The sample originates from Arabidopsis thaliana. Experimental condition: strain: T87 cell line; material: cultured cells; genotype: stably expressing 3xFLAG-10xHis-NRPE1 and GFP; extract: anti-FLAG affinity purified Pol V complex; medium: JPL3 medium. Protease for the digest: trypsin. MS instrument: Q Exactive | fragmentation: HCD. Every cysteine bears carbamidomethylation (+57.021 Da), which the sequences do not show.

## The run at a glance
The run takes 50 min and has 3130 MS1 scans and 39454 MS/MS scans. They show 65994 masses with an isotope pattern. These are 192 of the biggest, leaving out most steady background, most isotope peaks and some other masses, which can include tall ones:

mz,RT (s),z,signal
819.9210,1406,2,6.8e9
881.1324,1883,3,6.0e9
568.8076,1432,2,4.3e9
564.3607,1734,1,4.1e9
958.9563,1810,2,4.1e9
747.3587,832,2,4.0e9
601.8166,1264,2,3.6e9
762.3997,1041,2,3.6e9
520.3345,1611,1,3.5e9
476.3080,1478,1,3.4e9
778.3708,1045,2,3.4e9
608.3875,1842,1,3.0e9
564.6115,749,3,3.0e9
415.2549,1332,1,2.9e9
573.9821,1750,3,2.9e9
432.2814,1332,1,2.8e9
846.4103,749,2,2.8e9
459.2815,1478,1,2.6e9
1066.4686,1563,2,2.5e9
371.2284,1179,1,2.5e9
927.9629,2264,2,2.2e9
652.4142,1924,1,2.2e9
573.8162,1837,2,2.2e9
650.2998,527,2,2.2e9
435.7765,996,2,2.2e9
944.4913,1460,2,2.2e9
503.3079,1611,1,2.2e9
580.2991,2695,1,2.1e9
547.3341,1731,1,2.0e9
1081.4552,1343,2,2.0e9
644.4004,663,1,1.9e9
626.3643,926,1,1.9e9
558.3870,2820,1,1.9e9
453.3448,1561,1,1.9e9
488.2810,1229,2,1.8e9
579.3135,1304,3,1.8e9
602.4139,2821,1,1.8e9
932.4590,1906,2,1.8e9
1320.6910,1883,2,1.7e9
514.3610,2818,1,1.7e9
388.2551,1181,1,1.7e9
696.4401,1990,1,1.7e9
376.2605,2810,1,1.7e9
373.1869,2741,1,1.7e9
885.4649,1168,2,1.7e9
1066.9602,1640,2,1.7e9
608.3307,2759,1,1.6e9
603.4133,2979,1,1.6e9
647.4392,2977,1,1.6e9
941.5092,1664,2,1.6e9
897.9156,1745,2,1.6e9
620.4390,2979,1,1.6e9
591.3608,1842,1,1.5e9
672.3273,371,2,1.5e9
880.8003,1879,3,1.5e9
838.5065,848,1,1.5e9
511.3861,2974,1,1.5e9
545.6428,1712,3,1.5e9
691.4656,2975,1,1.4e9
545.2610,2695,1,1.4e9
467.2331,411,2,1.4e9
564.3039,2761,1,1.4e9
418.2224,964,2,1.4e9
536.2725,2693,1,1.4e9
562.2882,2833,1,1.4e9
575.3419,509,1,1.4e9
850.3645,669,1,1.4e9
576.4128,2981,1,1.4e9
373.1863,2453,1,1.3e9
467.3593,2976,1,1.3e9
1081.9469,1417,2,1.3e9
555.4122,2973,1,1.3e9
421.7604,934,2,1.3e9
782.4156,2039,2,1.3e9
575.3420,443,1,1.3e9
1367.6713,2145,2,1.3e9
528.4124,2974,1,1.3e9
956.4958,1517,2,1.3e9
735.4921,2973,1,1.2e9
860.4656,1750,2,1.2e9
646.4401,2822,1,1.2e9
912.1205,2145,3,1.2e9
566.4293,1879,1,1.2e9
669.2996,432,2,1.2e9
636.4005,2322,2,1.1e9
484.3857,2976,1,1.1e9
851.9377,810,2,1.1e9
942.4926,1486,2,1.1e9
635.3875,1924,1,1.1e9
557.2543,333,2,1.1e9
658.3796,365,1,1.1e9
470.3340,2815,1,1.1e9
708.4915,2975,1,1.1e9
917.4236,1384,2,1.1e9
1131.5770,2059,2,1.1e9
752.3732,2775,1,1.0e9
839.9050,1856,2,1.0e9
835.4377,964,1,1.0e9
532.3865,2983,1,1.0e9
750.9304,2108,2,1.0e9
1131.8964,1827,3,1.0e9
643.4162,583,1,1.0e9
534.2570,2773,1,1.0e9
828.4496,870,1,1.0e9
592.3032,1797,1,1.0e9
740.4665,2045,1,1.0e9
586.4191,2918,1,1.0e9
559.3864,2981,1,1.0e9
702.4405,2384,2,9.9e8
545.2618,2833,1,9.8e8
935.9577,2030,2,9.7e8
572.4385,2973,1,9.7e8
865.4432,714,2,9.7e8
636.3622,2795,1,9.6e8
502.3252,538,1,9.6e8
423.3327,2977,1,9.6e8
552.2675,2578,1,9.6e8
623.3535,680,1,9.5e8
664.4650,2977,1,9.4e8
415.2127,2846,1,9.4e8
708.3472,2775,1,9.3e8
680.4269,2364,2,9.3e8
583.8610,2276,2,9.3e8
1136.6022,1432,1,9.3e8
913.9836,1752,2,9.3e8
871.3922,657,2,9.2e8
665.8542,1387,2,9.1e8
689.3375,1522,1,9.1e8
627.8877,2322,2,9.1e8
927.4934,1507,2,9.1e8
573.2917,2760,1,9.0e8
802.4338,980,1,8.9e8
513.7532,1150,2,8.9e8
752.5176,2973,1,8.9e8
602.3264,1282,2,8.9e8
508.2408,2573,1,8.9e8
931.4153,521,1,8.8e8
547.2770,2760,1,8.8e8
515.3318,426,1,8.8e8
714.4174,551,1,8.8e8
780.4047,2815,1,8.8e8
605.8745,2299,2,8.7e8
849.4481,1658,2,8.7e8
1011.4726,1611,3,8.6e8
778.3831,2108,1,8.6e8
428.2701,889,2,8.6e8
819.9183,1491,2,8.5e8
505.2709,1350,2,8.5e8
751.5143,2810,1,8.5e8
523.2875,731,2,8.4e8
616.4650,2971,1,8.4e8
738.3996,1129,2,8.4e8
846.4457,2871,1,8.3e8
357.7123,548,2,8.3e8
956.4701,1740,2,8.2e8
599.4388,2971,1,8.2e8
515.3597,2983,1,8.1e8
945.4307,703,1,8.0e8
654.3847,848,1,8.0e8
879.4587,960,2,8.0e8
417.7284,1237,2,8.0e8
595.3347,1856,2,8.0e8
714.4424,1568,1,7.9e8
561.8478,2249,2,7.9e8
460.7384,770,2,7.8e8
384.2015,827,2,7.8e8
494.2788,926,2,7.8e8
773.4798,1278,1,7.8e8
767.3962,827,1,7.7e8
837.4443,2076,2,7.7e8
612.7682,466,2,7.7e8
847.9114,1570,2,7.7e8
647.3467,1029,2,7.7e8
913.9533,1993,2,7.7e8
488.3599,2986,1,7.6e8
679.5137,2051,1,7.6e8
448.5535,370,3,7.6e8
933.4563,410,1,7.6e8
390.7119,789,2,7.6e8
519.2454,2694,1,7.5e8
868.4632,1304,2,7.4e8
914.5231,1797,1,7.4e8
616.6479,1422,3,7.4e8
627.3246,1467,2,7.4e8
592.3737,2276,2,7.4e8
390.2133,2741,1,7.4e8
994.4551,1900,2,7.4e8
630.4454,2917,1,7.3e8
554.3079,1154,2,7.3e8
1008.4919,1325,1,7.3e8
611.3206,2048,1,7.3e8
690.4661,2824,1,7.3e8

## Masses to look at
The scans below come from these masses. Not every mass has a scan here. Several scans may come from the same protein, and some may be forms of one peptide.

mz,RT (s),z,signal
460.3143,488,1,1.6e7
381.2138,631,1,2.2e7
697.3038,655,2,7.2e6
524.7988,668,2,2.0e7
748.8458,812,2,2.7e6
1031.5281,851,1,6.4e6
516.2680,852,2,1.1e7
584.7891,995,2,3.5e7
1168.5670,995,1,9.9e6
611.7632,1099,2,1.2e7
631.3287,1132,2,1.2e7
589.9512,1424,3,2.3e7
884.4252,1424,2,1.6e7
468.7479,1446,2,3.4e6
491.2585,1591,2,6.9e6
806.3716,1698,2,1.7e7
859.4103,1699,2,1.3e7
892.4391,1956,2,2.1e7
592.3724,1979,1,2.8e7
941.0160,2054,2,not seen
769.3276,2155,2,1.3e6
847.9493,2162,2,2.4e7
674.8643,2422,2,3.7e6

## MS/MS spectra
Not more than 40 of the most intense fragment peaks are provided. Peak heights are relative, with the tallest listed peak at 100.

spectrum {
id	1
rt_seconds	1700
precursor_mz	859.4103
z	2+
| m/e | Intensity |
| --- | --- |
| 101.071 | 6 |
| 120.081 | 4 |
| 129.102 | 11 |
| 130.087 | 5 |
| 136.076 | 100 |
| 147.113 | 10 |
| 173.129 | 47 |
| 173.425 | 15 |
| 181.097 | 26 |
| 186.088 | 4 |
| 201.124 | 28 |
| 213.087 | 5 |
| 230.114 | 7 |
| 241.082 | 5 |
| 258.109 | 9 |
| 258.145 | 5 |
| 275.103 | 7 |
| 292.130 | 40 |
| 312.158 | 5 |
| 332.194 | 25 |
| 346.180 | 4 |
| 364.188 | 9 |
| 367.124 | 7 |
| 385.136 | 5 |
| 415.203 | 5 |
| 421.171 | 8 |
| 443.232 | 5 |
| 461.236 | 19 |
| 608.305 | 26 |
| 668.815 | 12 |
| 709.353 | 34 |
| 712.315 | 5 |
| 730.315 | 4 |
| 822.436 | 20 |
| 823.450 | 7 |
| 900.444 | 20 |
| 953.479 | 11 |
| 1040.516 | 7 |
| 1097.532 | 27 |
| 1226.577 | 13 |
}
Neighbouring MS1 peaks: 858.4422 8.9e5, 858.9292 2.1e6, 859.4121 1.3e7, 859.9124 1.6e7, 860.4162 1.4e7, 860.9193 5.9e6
Peptide call: SLYQEGSMLTFEGQK, probability 0.99
Source protein: Nuclear transport factor 2A (NTF2A, Q9FZK4)
Labelled peaks: {"101.07": "imm. Q", "120.08": "imm. F", "129.10": "y1-H2O", "130.09": "y1-NH3", "136.08": "imm. Y", "147.11": "y1", "173.13": "a2", "186.09": "int. GQ", "201.12": "b2", "230.11": "int. QE-CO", "258.11": "int. QE", "258.15": "y2-NH3", "292.13": "int. YQ", "332.19": "y3", "346.18": "b3-H2O", "364.19": "b3", "421.17": "int. YQE", "461.24": "y4", "608.31": "y5", "668.82": "y12-H2O++", "709.35": "y6", "822.44": "y7", "953.48": "y8", "1040.52": "y9", "1097.53": "y10", "1226.58": "y11"}

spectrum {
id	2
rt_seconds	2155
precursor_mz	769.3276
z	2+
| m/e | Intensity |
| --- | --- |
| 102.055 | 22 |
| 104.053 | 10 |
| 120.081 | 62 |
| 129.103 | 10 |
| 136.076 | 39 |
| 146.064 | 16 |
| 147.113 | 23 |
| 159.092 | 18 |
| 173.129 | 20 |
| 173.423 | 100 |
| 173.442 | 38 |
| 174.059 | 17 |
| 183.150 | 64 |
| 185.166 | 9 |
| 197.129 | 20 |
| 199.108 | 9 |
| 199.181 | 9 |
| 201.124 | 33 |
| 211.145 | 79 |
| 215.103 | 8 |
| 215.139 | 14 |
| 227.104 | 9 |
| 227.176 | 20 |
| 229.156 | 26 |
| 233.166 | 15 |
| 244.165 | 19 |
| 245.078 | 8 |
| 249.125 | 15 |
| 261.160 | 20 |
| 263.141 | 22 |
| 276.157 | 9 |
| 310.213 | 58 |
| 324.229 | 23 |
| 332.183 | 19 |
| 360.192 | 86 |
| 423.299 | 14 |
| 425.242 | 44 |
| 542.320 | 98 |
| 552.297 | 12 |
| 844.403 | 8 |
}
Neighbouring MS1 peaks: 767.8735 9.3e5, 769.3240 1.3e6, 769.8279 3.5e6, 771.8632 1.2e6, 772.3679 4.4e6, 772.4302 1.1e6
Peptide call: (+42.01)-MEFDEYEYLEK, probability 0.98
Source protein: Splicing factor-like protein (Q9FIB8)
Labelled peaks: {"102.06": "imm. E", "104.05": "imm. M", "120.08": "imm. F", "129.10": "y1-H2O", "136.08": "imm. Y", "146.06": "a1", "147.11": "y1", "174.06": "b1", "276.16": "y2", "844.40": "y6"}

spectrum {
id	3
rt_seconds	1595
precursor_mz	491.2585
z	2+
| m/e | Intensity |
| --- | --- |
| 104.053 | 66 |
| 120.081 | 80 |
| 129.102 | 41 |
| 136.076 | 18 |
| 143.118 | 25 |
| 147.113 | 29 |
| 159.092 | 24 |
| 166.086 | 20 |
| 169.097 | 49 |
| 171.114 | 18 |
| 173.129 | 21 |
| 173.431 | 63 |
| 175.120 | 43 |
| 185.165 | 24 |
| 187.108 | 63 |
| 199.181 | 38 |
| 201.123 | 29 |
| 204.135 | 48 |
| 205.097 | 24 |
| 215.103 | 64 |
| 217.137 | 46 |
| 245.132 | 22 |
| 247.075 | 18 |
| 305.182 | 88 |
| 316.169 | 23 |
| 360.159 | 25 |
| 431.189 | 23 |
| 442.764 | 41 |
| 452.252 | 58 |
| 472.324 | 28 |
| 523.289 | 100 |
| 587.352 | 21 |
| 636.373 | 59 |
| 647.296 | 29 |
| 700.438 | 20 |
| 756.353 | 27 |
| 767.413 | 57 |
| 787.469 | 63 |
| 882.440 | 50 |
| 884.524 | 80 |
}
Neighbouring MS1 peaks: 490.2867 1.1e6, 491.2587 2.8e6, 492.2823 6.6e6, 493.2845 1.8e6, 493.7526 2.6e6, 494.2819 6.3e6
Peptide call: VDMLAFTGK, probability 0.99
Source protein: 187-kDa microtubule-associated protein AIR9 (AIR9, F4IIU4)
Labelled peaks: {"104.05": "imm. M", "120.08": "imm. F", "129.10": "y1-H2O", "147.11": "y1", "187.11": "a2", "204.14": "y2", "215.10": "b2", "217.14": "int. ML-CO", "245.13": "int. ML", "247.08": "int. DM", "305.18": "y3", "316.17": "int. MLA", "360.16": "int. DML", "452.25": "y4", "523.29": "y5", "636.37": "y6", "767.41": "y7", "882.44": "y8"}

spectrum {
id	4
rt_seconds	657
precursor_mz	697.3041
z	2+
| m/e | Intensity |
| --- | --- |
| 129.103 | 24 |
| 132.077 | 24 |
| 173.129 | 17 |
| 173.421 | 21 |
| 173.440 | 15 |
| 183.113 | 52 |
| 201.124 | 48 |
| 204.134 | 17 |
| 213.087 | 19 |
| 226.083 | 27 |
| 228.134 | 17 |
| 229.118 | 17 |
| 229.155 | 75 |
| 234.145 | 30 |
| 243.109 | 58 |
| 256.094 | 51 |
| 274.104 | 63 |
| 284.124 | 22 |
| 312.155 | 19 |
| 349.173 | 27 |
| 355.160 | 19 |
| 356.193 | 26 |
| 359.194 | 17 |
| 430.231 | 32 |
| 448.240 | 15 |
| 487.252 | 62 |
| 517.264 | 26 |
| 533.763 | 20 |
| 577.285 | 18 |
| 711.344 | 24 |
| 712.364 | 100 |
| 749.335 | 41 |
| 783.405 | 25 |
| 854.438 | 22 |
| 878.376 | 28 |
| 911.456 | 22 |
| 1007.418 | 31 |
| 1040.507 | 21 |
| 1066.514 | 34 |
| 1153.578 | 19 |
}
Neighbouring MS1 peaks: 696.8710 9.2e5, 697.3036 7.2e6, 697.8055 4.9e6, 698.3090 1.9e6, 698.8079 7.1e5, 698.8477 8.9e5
Peptide call: ASDIEEGDEVDSK, probability 0.99
Source protein: Nuclear pore complex protein NUP50A (NUP50A, Q9C829)
Labelled peaks: {"129.10": "y1-H2O", "234.15": "y2", "256.09": "b3-H2O", "274.10": "b3", "349.17": "y3", "430.23": "y4-H2O", "448.24": "y4", "577.29": "y5", "749.34": "y7", "878.38": "y8", "1007.42": "y9"}

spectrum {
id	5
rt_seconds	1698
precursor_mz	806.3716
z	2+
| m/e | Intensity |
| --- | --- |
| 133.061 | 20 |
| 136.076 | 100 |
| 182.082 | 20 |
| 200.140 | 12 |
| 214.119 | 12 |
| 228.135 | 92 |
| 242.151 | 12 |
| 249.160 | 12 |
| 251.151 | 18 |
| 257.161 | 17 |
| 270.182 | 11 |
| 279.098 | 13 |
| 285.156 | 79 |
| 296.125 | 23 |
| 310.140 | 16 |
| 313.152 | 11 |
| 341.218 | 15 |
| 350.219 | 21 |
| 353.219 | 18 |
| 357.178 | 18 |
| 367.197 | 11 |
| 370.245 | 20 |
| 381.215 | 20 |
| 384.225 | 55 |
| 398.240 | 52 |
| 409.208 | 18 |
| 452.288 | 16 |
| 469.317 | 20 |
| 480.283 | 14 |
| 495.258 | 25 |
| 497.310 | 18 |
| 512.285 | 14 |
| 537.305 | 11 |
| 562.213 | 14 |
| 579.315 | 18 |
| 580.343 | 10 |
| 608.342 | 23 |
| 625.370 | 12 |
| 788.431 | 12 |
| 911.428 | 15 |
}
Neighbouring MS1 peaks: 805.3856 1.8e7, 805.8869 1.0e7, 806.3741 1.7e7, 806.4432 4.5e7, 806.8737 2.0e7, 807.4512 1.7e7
Peptide call: IHVPEGYDYELYN, probability 0.99
Source protein: UDP-arabinopyranose mutase 2 (RGP2, Q9LFW1)
Labelled peaks: {"133.06": "y1", "136.08": "imm. Y", "251.15": "b2", "279.10": "y2-NH3", "296.13": "y2", "350.22": "b3", "409.21": "y3", "562.21": "int. PEGYD", "911.43": "b8"}

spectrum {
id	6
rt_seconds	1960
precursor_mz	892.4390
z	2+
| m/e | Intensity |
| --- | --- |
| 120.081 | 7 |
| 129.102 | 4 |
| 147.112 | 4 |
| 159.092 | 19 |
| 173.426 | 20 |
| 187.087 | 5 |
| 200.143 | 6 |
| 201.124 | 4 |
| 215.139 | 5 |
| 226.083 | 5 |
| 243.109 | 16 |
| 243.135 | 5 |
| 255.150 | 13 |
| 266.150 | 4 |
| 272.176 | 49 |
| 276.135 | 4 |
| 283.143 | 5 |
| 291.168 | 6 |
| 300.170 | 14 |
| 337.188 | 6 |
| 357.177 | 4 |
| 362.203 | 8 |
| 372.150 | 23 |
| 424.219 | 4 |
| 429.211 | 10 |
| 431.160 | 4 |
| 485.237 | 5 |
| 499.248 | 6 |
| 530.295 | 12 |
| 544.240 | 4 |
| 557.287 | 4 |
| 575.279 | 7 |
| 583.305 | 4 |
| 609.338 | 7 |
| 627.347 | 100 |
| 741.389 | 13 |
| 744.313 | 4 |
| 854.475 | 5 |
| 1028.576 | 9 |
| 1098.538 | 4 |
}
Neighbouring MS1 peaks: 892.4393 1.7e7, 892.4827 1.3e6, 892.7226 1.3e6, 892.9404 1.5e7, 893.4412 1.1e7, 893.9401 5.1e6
Peptide call: WIEAWDELNPPAASGK, probability 0.99
Source protein: UDP-arabinopyranose mutase 2 (RGP2, Q9LFW1)
Labelled peaks: {"129.10": "y1-H2O", "147.11": "y1", "159.09": "imm. W", "215.14": "int. IE-CO", "243.14": "int. IE", "266.15": "int. PPA", "272.18": "a2", "291.17": "y3", "300.17": "b2", "337.19": "int. PPAA", "357.18": "int. ELN", "362.20": "y4", "424.22": "int. PPAAS", "429.21": "b3", "431.16": "int. WDE", "530.30": "y6", "544.24": "int. WDEL", "609.34": "y7-H2O", "627.35": "y7", "741.39": "y8", "854.48": "y9", "1098.54": "y11"}

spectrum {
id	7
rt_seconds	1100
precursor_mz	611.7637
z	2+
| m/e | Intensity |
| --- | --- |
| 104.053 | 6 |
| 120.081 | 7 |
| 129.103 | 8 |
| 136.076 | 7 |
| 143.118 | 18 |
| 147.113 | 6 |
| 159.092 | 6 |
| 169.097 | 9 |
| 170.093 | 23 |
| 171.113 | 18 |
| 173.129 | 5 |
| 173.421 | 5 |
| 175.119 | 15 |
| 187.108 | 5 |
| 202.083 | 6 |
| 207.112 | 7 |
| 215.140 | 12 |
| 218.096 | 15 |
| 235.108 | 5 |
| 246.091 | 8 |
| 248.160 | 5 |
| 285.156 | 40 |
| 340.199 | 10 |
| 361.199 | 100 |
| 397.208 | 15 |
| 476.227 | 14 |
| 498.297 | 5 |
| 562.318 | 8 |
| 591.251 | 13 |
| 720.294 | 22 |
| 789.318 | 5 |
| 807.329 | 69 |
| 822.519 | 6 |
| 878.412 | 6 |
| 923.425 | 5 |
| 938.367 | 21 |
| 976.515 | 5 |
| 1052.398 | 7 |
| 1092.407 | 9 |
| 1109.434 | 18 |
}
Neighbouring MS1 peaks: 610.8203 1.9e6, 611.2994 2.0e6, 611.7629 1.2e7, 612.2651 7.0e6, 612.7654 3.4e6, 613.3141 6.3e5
Peptide call: LGNMSEDDWR, probability 0.99
Source protein: Succinate dehydrogenase [ubiquinone] flavoprotein subunit 1, mitochondrial (SDH1-1, O82663)
Labelled peaks: {"104.05": "imm. M", "143.12": "a2", "159.09": "imm. W", "171.11": "b2", "175.12": "y1", "218.10": "int. NM-CO", "246.09": "int. NM", "285.16": "b3", "361.20": "y2", "476.23": "y3", "591.25": "y4", "720.29": "y5", "789.32": "y6-H2O", "807.33": "y6", "938.37": "y7", "1092.41": "y9-NH3", "1109.43": "y9"}

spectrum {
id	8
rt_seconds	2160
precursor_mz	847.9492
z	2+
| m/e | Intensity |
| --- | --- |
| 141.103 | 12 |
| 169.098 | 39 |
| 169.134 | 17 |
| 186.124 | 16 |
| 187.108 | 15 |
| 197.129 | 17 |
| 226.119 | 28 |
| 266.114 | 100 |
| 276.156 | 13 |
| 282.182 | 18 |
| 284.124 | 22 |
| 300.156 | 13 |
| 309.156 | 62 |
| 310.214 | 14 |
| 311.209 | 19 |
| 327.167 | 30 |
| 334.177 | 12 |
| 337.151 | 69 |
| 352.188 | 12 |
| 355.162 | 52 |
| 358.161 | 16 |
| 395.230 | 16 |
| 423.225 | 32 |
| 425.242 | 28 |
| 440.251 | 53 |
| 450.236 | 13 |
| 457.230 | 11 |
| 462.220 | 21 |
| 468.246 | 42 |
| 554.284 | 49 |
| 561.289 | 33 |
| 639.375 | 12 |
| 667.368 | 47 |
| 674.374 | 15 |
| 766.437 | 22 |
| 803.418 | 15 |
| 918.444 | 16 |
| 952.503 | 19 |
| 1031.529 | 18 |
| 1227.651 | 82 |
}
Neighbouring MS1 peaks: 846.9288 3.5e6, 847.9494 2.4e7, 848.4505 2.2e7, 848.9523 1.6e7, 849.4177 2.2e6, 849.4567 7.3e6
Peptide call: EGPALPVLDEIVADEK, probability 0.99
Source protein: Caffeoyl-CoA O-methyltransferase 1 (CCOAOMT1, O49499)
Labelled peaks: {"141.10": "int. PA-CO", "169.10": "int. PA", "169.13": "int. PV-CO", "197.13": "int. PV", "226.12": "int. GPA", "266.11": "b3-H2O", "276.16": "y2", "282.18": "int. PAL", "284.12": "b3", "310.21": "int. LPV", "327.17": "a4", "337.15": "b4-H2O", "355.16": "b4", "358.16": "int. LDE", "425.24": "int. PVLD", "440.25": "a5", "450.24": "b5-H2O", "457.23": "int. VLDE", "462.22": "y4", "468.25": "b5", "554.28": "int. PVLDE", "561.29": "y5", "667.37": "int. PVLDEI", "674.37": "y6", "803.42": "y7", "918.44": "y8", "1031.53": "y9", "1227.65": "y11"}

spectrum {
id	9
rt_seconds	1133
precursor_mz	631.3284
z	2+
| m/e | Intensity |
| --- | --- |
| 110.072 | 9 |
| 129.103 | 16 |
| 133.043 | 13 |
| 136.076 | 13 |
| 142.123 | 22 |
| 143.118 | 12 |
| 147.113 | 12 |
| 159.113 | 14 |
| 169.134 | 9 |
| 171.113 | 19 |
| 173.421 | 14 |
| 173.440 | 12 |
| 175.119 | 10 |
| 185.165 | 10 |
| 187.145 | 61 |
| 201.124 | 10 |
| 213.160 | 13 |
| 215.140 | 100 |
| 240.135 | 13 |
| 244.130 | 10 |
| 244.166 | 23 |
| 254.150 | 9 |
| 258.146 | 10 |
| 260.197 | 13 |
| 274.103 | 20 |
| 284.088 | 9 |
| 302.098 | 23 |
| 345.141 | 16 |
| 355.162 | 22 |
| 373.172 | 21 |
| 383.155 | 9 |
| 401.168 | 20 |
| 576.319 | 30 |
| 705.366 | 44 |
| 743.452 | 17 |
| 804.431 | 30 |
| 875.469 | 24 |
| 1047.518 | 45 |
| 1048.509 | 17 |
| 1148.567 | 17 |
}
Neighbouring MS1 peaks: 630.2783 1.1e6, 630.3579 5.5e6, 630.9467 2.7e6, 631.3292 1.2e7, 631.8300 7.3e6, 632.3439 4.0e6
Peptide call: ITGDAVEGCVLK, probability 0.99
Source protein: 187-kDa microtubule-associated protein AIR9 (AIR9, F4IIU4)
Labelled peaks: {"129.10": "y1-H2O", "133.04": "imm. C(cam)", "143.12": "int. AV-CO", "147.11": "y1", "171.11": "int. AV", "185.17": "int. VL-CO", "187.15": "a2", "213.16": "int. VL", "215.14": "b2", "244.17": "a3", "254.15": "b3-H2O", "260.20": "y2", "274.10": "int. TGD", "345.14": "int. TGDA", "576.32": "y5", "705.37": "y6", "804.43": "y7", "875.47": "y8", "1047.52": "y10", "1148.57": "y11"}

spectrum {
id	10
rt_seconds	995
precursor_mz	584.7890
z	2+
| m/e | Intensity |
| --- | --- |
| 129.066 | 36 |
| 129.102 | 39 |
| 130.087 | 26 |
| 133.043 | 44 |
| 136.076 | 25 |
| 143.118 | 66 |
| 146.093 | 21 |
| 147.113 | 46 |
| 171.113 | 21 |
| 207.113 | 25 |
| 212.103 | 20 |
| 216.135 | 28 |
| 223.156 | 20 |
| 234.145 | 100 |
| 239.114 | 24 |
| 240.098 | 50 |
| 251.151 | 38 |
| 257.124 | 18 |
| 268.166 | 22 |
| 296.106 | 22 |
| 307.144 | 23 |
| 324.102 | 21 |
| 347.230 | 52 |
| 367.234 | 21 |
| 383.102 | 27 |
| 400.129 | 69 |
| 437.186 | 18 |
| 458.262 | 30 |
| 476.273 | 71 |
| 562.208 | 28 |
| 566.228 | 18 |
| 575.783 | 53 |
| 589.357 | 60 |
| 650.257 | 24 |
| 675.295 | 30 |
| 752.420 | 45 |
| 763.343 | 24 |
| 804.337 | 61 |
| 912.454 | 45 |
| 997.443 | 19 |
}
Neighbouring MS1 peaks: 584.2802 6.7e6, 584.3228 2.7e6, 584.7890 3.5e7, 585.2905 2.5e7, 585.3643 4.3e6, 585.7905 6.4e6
Peptide call: QQCYIELSK, probability 0.99
Source protein: UDP-arabinopyranose mutase 2 (RGP2, Q9LFW1)
Labelled peaks: {"129.10": "y1-H2O", "130.09": "y1-NH3", "133.04": "imm. C(cam)", "136.08": "imm. Y", "147.11": "y1", "216.14": "y2-H2O", "234.15": "y2", "239.11": "b2-H2O", "240.10": "b2-NH3", "257.12": "b2", "296.11": "int. CY-CO", "324.10": "int. CY", "347.23": "y3", "400.13": "b3-NH3", "437.19": "int. CYI", "458.26": "y4-H2O", "476.27": "y4", "562.21": "b4-H2O", "566.23": "int. CYIE", "575.78": "prec-H2O++", "589.36": "y5", "675.30": "b5-H2O", "752.42": "y6", "804.34": "b6-H2O", "912.45": "y7"}

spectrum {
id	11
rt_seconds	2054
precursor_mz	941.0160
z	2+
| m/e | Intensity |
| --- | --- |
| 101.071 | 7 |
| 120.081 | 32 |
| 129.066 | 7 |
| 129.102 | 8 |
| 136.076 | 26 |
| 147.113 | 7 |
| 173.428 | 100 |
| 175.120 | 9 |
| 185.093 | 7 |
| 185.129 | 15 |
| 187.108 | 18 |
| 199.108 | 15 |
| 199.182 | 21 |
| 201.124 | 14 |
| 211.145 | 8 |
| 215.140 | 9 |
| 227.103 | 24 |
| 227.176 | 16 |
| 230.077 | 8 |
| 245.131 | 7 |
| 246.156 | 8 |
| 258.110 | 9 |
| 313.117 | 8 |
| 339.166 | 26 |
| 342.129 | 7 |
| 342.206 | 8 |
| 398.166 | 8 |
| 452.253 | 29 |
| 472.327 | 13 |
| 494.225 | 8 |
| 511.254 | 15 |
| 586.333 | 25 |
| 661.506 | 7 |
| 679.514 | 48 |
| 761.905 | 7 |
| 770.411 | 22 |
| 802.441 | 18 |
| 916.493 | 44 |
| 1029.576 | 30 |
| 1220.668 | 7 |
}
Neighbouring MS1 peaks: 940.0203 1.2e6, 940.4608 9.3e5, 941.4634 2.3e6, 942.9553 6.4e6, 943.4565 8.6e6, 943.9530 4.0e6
Peptide call: LLDPEGNLINTNDLLAR, probability 0.90
Source protein: RNA polymerase II C-terminal domain phosphatase-like 1 (CPL1, Q5YDB6)
Labelled peaks: {"175.12": "y1", "199.18": "a2", "227.18": "b2", "246.16": "y2", "342.13": "int. DPE", "342.21": "b3", "398.17": "int. PEGN", "472.33": "y4", "511.25": "int. PEGNL", "761.91": "y14-NH3++", "770.41": "y14++", "802.44": "y7", "916.49": "y8", "1029.58": "y9"}

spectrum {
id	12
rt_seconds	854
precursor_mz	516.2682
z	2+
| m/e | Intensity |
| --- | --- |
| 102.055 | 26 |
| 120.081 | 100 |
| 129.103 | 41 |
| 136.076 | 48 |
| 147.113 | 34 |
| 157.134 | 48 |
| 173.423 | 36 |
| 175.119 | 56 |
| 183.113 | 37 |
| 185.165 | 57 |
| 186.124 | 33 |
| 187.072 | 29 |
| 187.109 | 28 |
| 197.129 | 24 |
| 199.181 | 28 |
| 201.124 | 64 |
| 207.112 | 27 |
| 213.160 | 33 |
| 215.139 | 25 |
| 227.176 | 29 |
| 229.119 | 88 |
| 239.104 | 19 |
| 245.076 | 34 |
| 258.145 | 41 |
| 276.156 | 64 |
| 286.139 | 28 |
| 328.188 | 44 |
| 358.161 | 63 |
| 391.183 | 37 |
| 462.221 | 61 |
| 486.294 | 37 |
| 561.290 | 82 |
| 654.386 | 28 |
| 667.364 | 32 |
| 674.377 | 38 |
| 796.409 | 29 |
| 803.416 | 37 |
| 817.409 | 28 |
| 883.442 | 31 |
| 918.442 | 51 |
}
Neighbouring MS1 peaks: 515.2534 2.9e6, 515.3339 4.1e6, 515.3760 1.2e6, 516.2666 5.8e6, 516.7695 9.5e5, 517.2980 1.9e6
Against scan 8, this peptide measures about 663.36 Da lighter. Shared peaks include that scan's y2, y4, y5, y6, y7 and y8.
Peptide call: LDEIVADEK, probability 0.99
Source protein: Caffeoyl-CoA O-methyltransferase 1 (CCOAOMT1, O49499)
Labelled peaks: {"102.06": "imm. E", "129.10": "y1-H2O", "147.11": "y1", "201.12": "a2", "229.12": "b2", "258.15": "y2-H2O", "276.16": "y2", "286.14": "int. VAD", "358.16": "b3", "391.18": "y3", "462.22": "y4", "561.29": "y5", "674.38": "y6", "803.42": "y7", "918.44": "y8"}

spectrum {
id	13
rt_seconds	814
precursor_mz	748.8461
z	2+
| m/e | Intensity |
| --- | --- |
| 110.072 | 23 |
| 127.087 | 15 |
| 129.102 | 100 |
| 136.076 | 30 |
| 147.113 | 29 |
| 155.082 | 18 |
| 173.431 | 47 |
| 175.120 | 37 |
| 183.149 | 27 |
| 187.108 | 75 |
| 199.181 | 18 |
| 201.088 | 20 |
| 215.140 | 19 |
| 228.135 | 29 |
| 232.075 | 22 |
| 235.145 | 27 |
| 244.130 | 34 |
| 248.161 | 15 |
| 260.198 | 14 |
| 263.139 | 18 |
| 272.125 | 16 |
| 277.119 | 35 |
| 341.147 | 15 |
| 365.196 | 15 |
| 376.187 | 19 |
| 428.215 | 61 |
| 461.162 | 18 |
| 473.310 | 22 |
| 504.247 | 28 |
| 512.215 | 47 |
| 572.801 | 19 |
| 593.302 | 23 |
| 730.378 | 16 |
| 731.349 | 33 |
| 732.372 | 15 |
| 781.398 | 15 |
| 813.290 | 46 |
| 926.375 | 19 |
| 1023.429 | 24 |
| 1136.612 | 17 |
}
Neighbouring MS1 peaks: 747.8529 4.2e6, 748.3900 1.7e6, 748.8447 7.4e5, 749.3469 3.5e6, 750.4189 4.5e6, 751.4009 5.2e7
Peptide call: HNITTVDCQPSGPA, probability 0.80 or none of these, probability 0.20
Source protein: Nuclear transport factor 2A (NTF2A, Q9FZK4), if the peptide is right
Labelled peaks: {"110.07": "imm. H", "187.11": "y2", "244.13": "y3", "365.20": "b3", "428.22": "y5"}

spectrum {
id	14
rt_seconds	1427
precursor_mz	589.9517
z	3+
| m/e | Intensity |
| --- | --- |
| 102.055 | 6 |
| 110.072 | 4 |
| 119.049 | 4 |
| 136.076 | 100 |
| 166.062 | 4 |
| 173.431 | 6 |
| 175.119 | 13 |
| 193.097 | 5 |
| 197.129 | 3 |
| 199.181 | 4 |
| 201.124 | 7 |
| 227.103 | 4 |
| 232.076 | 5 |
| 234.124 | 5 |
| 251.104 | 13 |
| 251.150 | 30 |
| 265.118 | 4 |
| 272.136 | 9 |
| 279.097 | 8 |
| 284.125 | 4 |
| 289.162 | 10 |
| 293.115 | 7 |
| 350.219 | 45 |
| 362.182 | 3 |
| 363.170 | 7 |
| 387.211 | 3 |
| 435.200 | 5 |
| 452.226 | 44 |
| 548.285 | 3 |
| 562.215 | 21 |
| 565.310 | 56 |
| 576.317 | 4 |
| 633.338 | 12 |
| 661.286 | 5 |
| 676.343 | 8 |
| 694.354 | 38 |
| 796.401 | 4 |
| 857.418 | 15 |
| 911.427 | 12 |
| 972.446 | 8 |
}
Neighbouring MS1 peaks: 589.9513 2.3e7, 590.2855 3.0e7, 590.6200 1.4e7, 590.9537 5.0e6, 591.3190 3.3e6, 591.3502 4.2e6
Against scan 5, the neutral mass is about 156.10 Da heavier. The peaks in common include scan 5's b2, b3 and b8. Moved by the same mass: that scan's y1 to 289.16 (y2 here), y2 to 452.23 (y3 here), y3 to 565.31 (y4 here).
Peptide call: IHVPEGYDYELYNR, probability 0.99
Source protein: UDP-arabinopyranose mutase 2 (RGP2, Q9LFW1)
Labelled peaks: {"102.06": "imm. E", "110.07": "imm. H", "136.08": "imm. Y", "175.12": "y1", "197.13": "int. VP", "227.10": "int. PE", "251.10": "int. YD-CO", "251.15": "b2", "265.12": "int. YE-CO", "272.14": "y2-NH3", "279.10": "int. YD", "284.13": "int. PEG", "289.16": "y2", "293.12": "int. YE", "350.22": "b3", "435.20": "y3-NH3", "452.23": "y3", "548.29": "y4-NH3", "562.22": "int. PEGYD", "565.31": "y4", "576.32": "b5", "633.34": "b6", "661.29": "y10++", "676.34": "y5-H2O", "694.35": "y5", "796.40": "b7", "857.42": "y6", "911.43": "b8", "972.45": "y7"}

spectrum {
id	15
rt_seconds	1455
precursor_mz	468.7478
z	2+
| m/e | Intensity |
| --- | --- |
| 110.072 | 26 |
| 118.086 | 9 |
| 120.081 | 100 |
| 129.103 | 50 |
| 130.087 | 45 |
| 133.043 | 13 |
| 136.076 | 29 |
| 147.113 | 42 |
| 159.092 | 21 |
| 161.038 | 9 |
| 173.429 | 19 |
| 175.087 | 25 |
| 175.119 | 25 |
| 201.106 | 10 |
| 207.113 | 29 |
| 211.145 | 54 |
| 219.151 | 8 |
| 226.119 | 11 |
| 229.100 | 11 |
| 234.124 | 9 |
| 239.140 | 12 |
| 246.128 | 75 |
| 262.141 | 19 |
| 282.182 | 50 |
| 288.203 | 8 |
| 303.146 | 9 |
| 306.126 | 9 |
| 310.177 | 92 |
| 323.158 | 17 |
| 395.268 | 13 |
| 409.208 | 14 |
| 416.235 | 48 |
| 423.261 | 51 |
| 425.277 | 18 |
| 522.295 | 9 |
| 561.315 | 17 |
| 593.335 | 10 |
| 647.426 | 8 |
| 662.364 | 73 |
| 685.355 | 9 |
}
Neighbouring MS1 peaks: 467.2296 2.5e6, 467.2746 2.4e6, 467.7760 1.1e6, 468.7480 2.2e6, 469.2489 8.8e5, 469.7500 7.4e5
Peptide call: CITSWLR via the M+1 peak, probability 0.70 or none of these, probability 0.30
Source protein: 187-kDa microtubule-associated protein AIR9 (AIR9, F4IIU4), if the peptide is right
Labelled peaks: {"133.04": "a1", "159.09": "imm. W", "175.12": "y1", "246.13": "a2", "288.20": "y2", "561.32": "y4", "662.36": "y5"}

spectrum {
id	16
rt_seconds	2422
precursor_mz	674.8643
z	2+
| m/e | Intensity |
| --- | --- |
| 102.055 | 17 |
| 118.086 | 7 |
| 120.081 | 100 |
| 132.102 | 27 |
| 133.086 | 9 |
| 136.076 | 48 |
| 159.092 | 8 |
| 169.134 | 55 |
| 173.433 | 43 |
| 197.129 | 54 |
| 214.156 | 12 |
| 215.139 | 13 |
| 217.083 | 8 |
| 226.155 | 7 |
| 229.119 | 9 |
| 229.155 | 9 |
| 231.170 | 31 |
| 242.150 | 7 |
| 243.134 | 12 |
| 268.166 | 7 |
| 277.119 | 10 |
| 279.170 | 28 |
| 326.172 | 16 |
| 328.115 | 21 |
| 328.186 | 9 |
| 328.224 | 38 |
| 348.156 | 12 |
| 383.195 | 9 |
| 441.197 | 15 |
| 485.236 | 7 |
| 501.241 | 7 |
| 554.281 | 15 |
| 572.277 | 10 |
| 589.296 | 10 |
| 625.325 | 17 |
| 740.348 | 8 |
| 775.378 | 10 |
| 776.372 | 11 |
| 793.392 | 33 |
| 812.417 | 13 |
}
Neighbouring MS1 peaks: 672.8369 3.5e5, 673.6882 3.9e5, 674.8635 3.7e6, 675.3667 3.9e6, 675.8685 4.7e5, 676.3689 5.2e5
Peptide call: QIFEAFGPVELV, probability 0.80 or none of these, probability 0.20
Source protein: Splicing factor-like protein (Q9FIB8), if the peptide is right
Labelled peaks: {"102.06": "imm. E", "118.09": "y1", "120.08": "imm. F", "214.16": "a2", "231.17": "y2", "242.15": "b2", "326.17": "int. PVE", "348.16": "int. FEA", "383.20": "int. GPVE", "572.28": "b5-NH3", "589.30": "b5", "775.38": "b7-H2O", "793.39": "b7"}

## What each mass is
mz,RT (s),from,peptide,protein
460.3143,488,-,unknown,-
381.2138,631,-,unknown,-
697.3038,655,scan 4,ASDIEEGDEVDSK,NUP50A
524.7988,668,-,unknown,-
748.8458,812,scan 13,HNITTVDCQPSGPA (uncertain),"NTF2A, if the peptide is right"
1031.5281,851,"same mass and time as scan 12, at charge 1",LDEIVADEK,CCOAOMT1
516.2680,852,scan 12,LDEIVADEK,CCOAOMT1
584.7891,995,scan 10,QQCYIELSK,RGP2
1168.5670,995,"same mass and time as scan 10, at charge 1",QQCYIELSK,RGP2
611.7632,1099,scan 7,LGNMSEDDWR,SDH1-1
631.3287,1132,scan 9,ITGDAVEGCVLK,AIR9
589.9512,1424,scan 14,IHVPEGYDYELYNR,RGP2
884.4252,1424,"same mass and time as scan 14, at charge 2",IHVPEGYDYELYNR,RGP2
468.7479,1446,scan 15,CITSWLR via the M+1 peak (uncertain),"AIR9, if the peptide is right"
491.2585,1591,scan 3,VDMLAFTGK,AIR9
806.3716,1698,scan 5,IHVPEGYDYELYN,RGP2
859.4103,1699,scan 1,SLYQEGSMLTFEGQK,NTF2A
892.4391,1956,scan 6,WIEAWDELNPPAASGK,RGP2
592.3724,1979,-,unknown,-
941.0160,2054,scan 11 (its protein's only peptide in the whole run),LLDPEGNLINTNDLLAR,CPL1 (rests on one peptide)
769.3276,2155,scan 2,(+42.01)-MEFDEYEYLEK,Splicing factor-like protein (Q9FIB8)
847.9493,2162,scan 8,EGPALPVLDEIVADEK,CCOAOMT1
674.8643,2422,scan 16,QIFEAFGPVELV (uncertain),"Splicing factor-like protein (Q9FIB8), if the peptide is right"

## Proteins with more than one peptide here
- Scans 3 and 9: 2 peptides of 187-kDa microtubule-associated protein AIR9 (AIR9, F4IIU4). These scans cover residues 698-709 and 1377-1385 of its 1708 residues. Scan 15 may belong here too.
- Scans 5, 6, 10 and 14: 4 peptides of UDP-arabinopyranose mutase 2 (RGP2, Q9LFW1). These scans cover residues 59-72, 313-321 and 344-359 of its 360 residues.
- Scans 8 and 12: 2 peptides of Caffeoyl-CoA O-methyltransferase 1 (CCOAOMT1, O49499). These scans cover residues 149-164 of its 259 residues.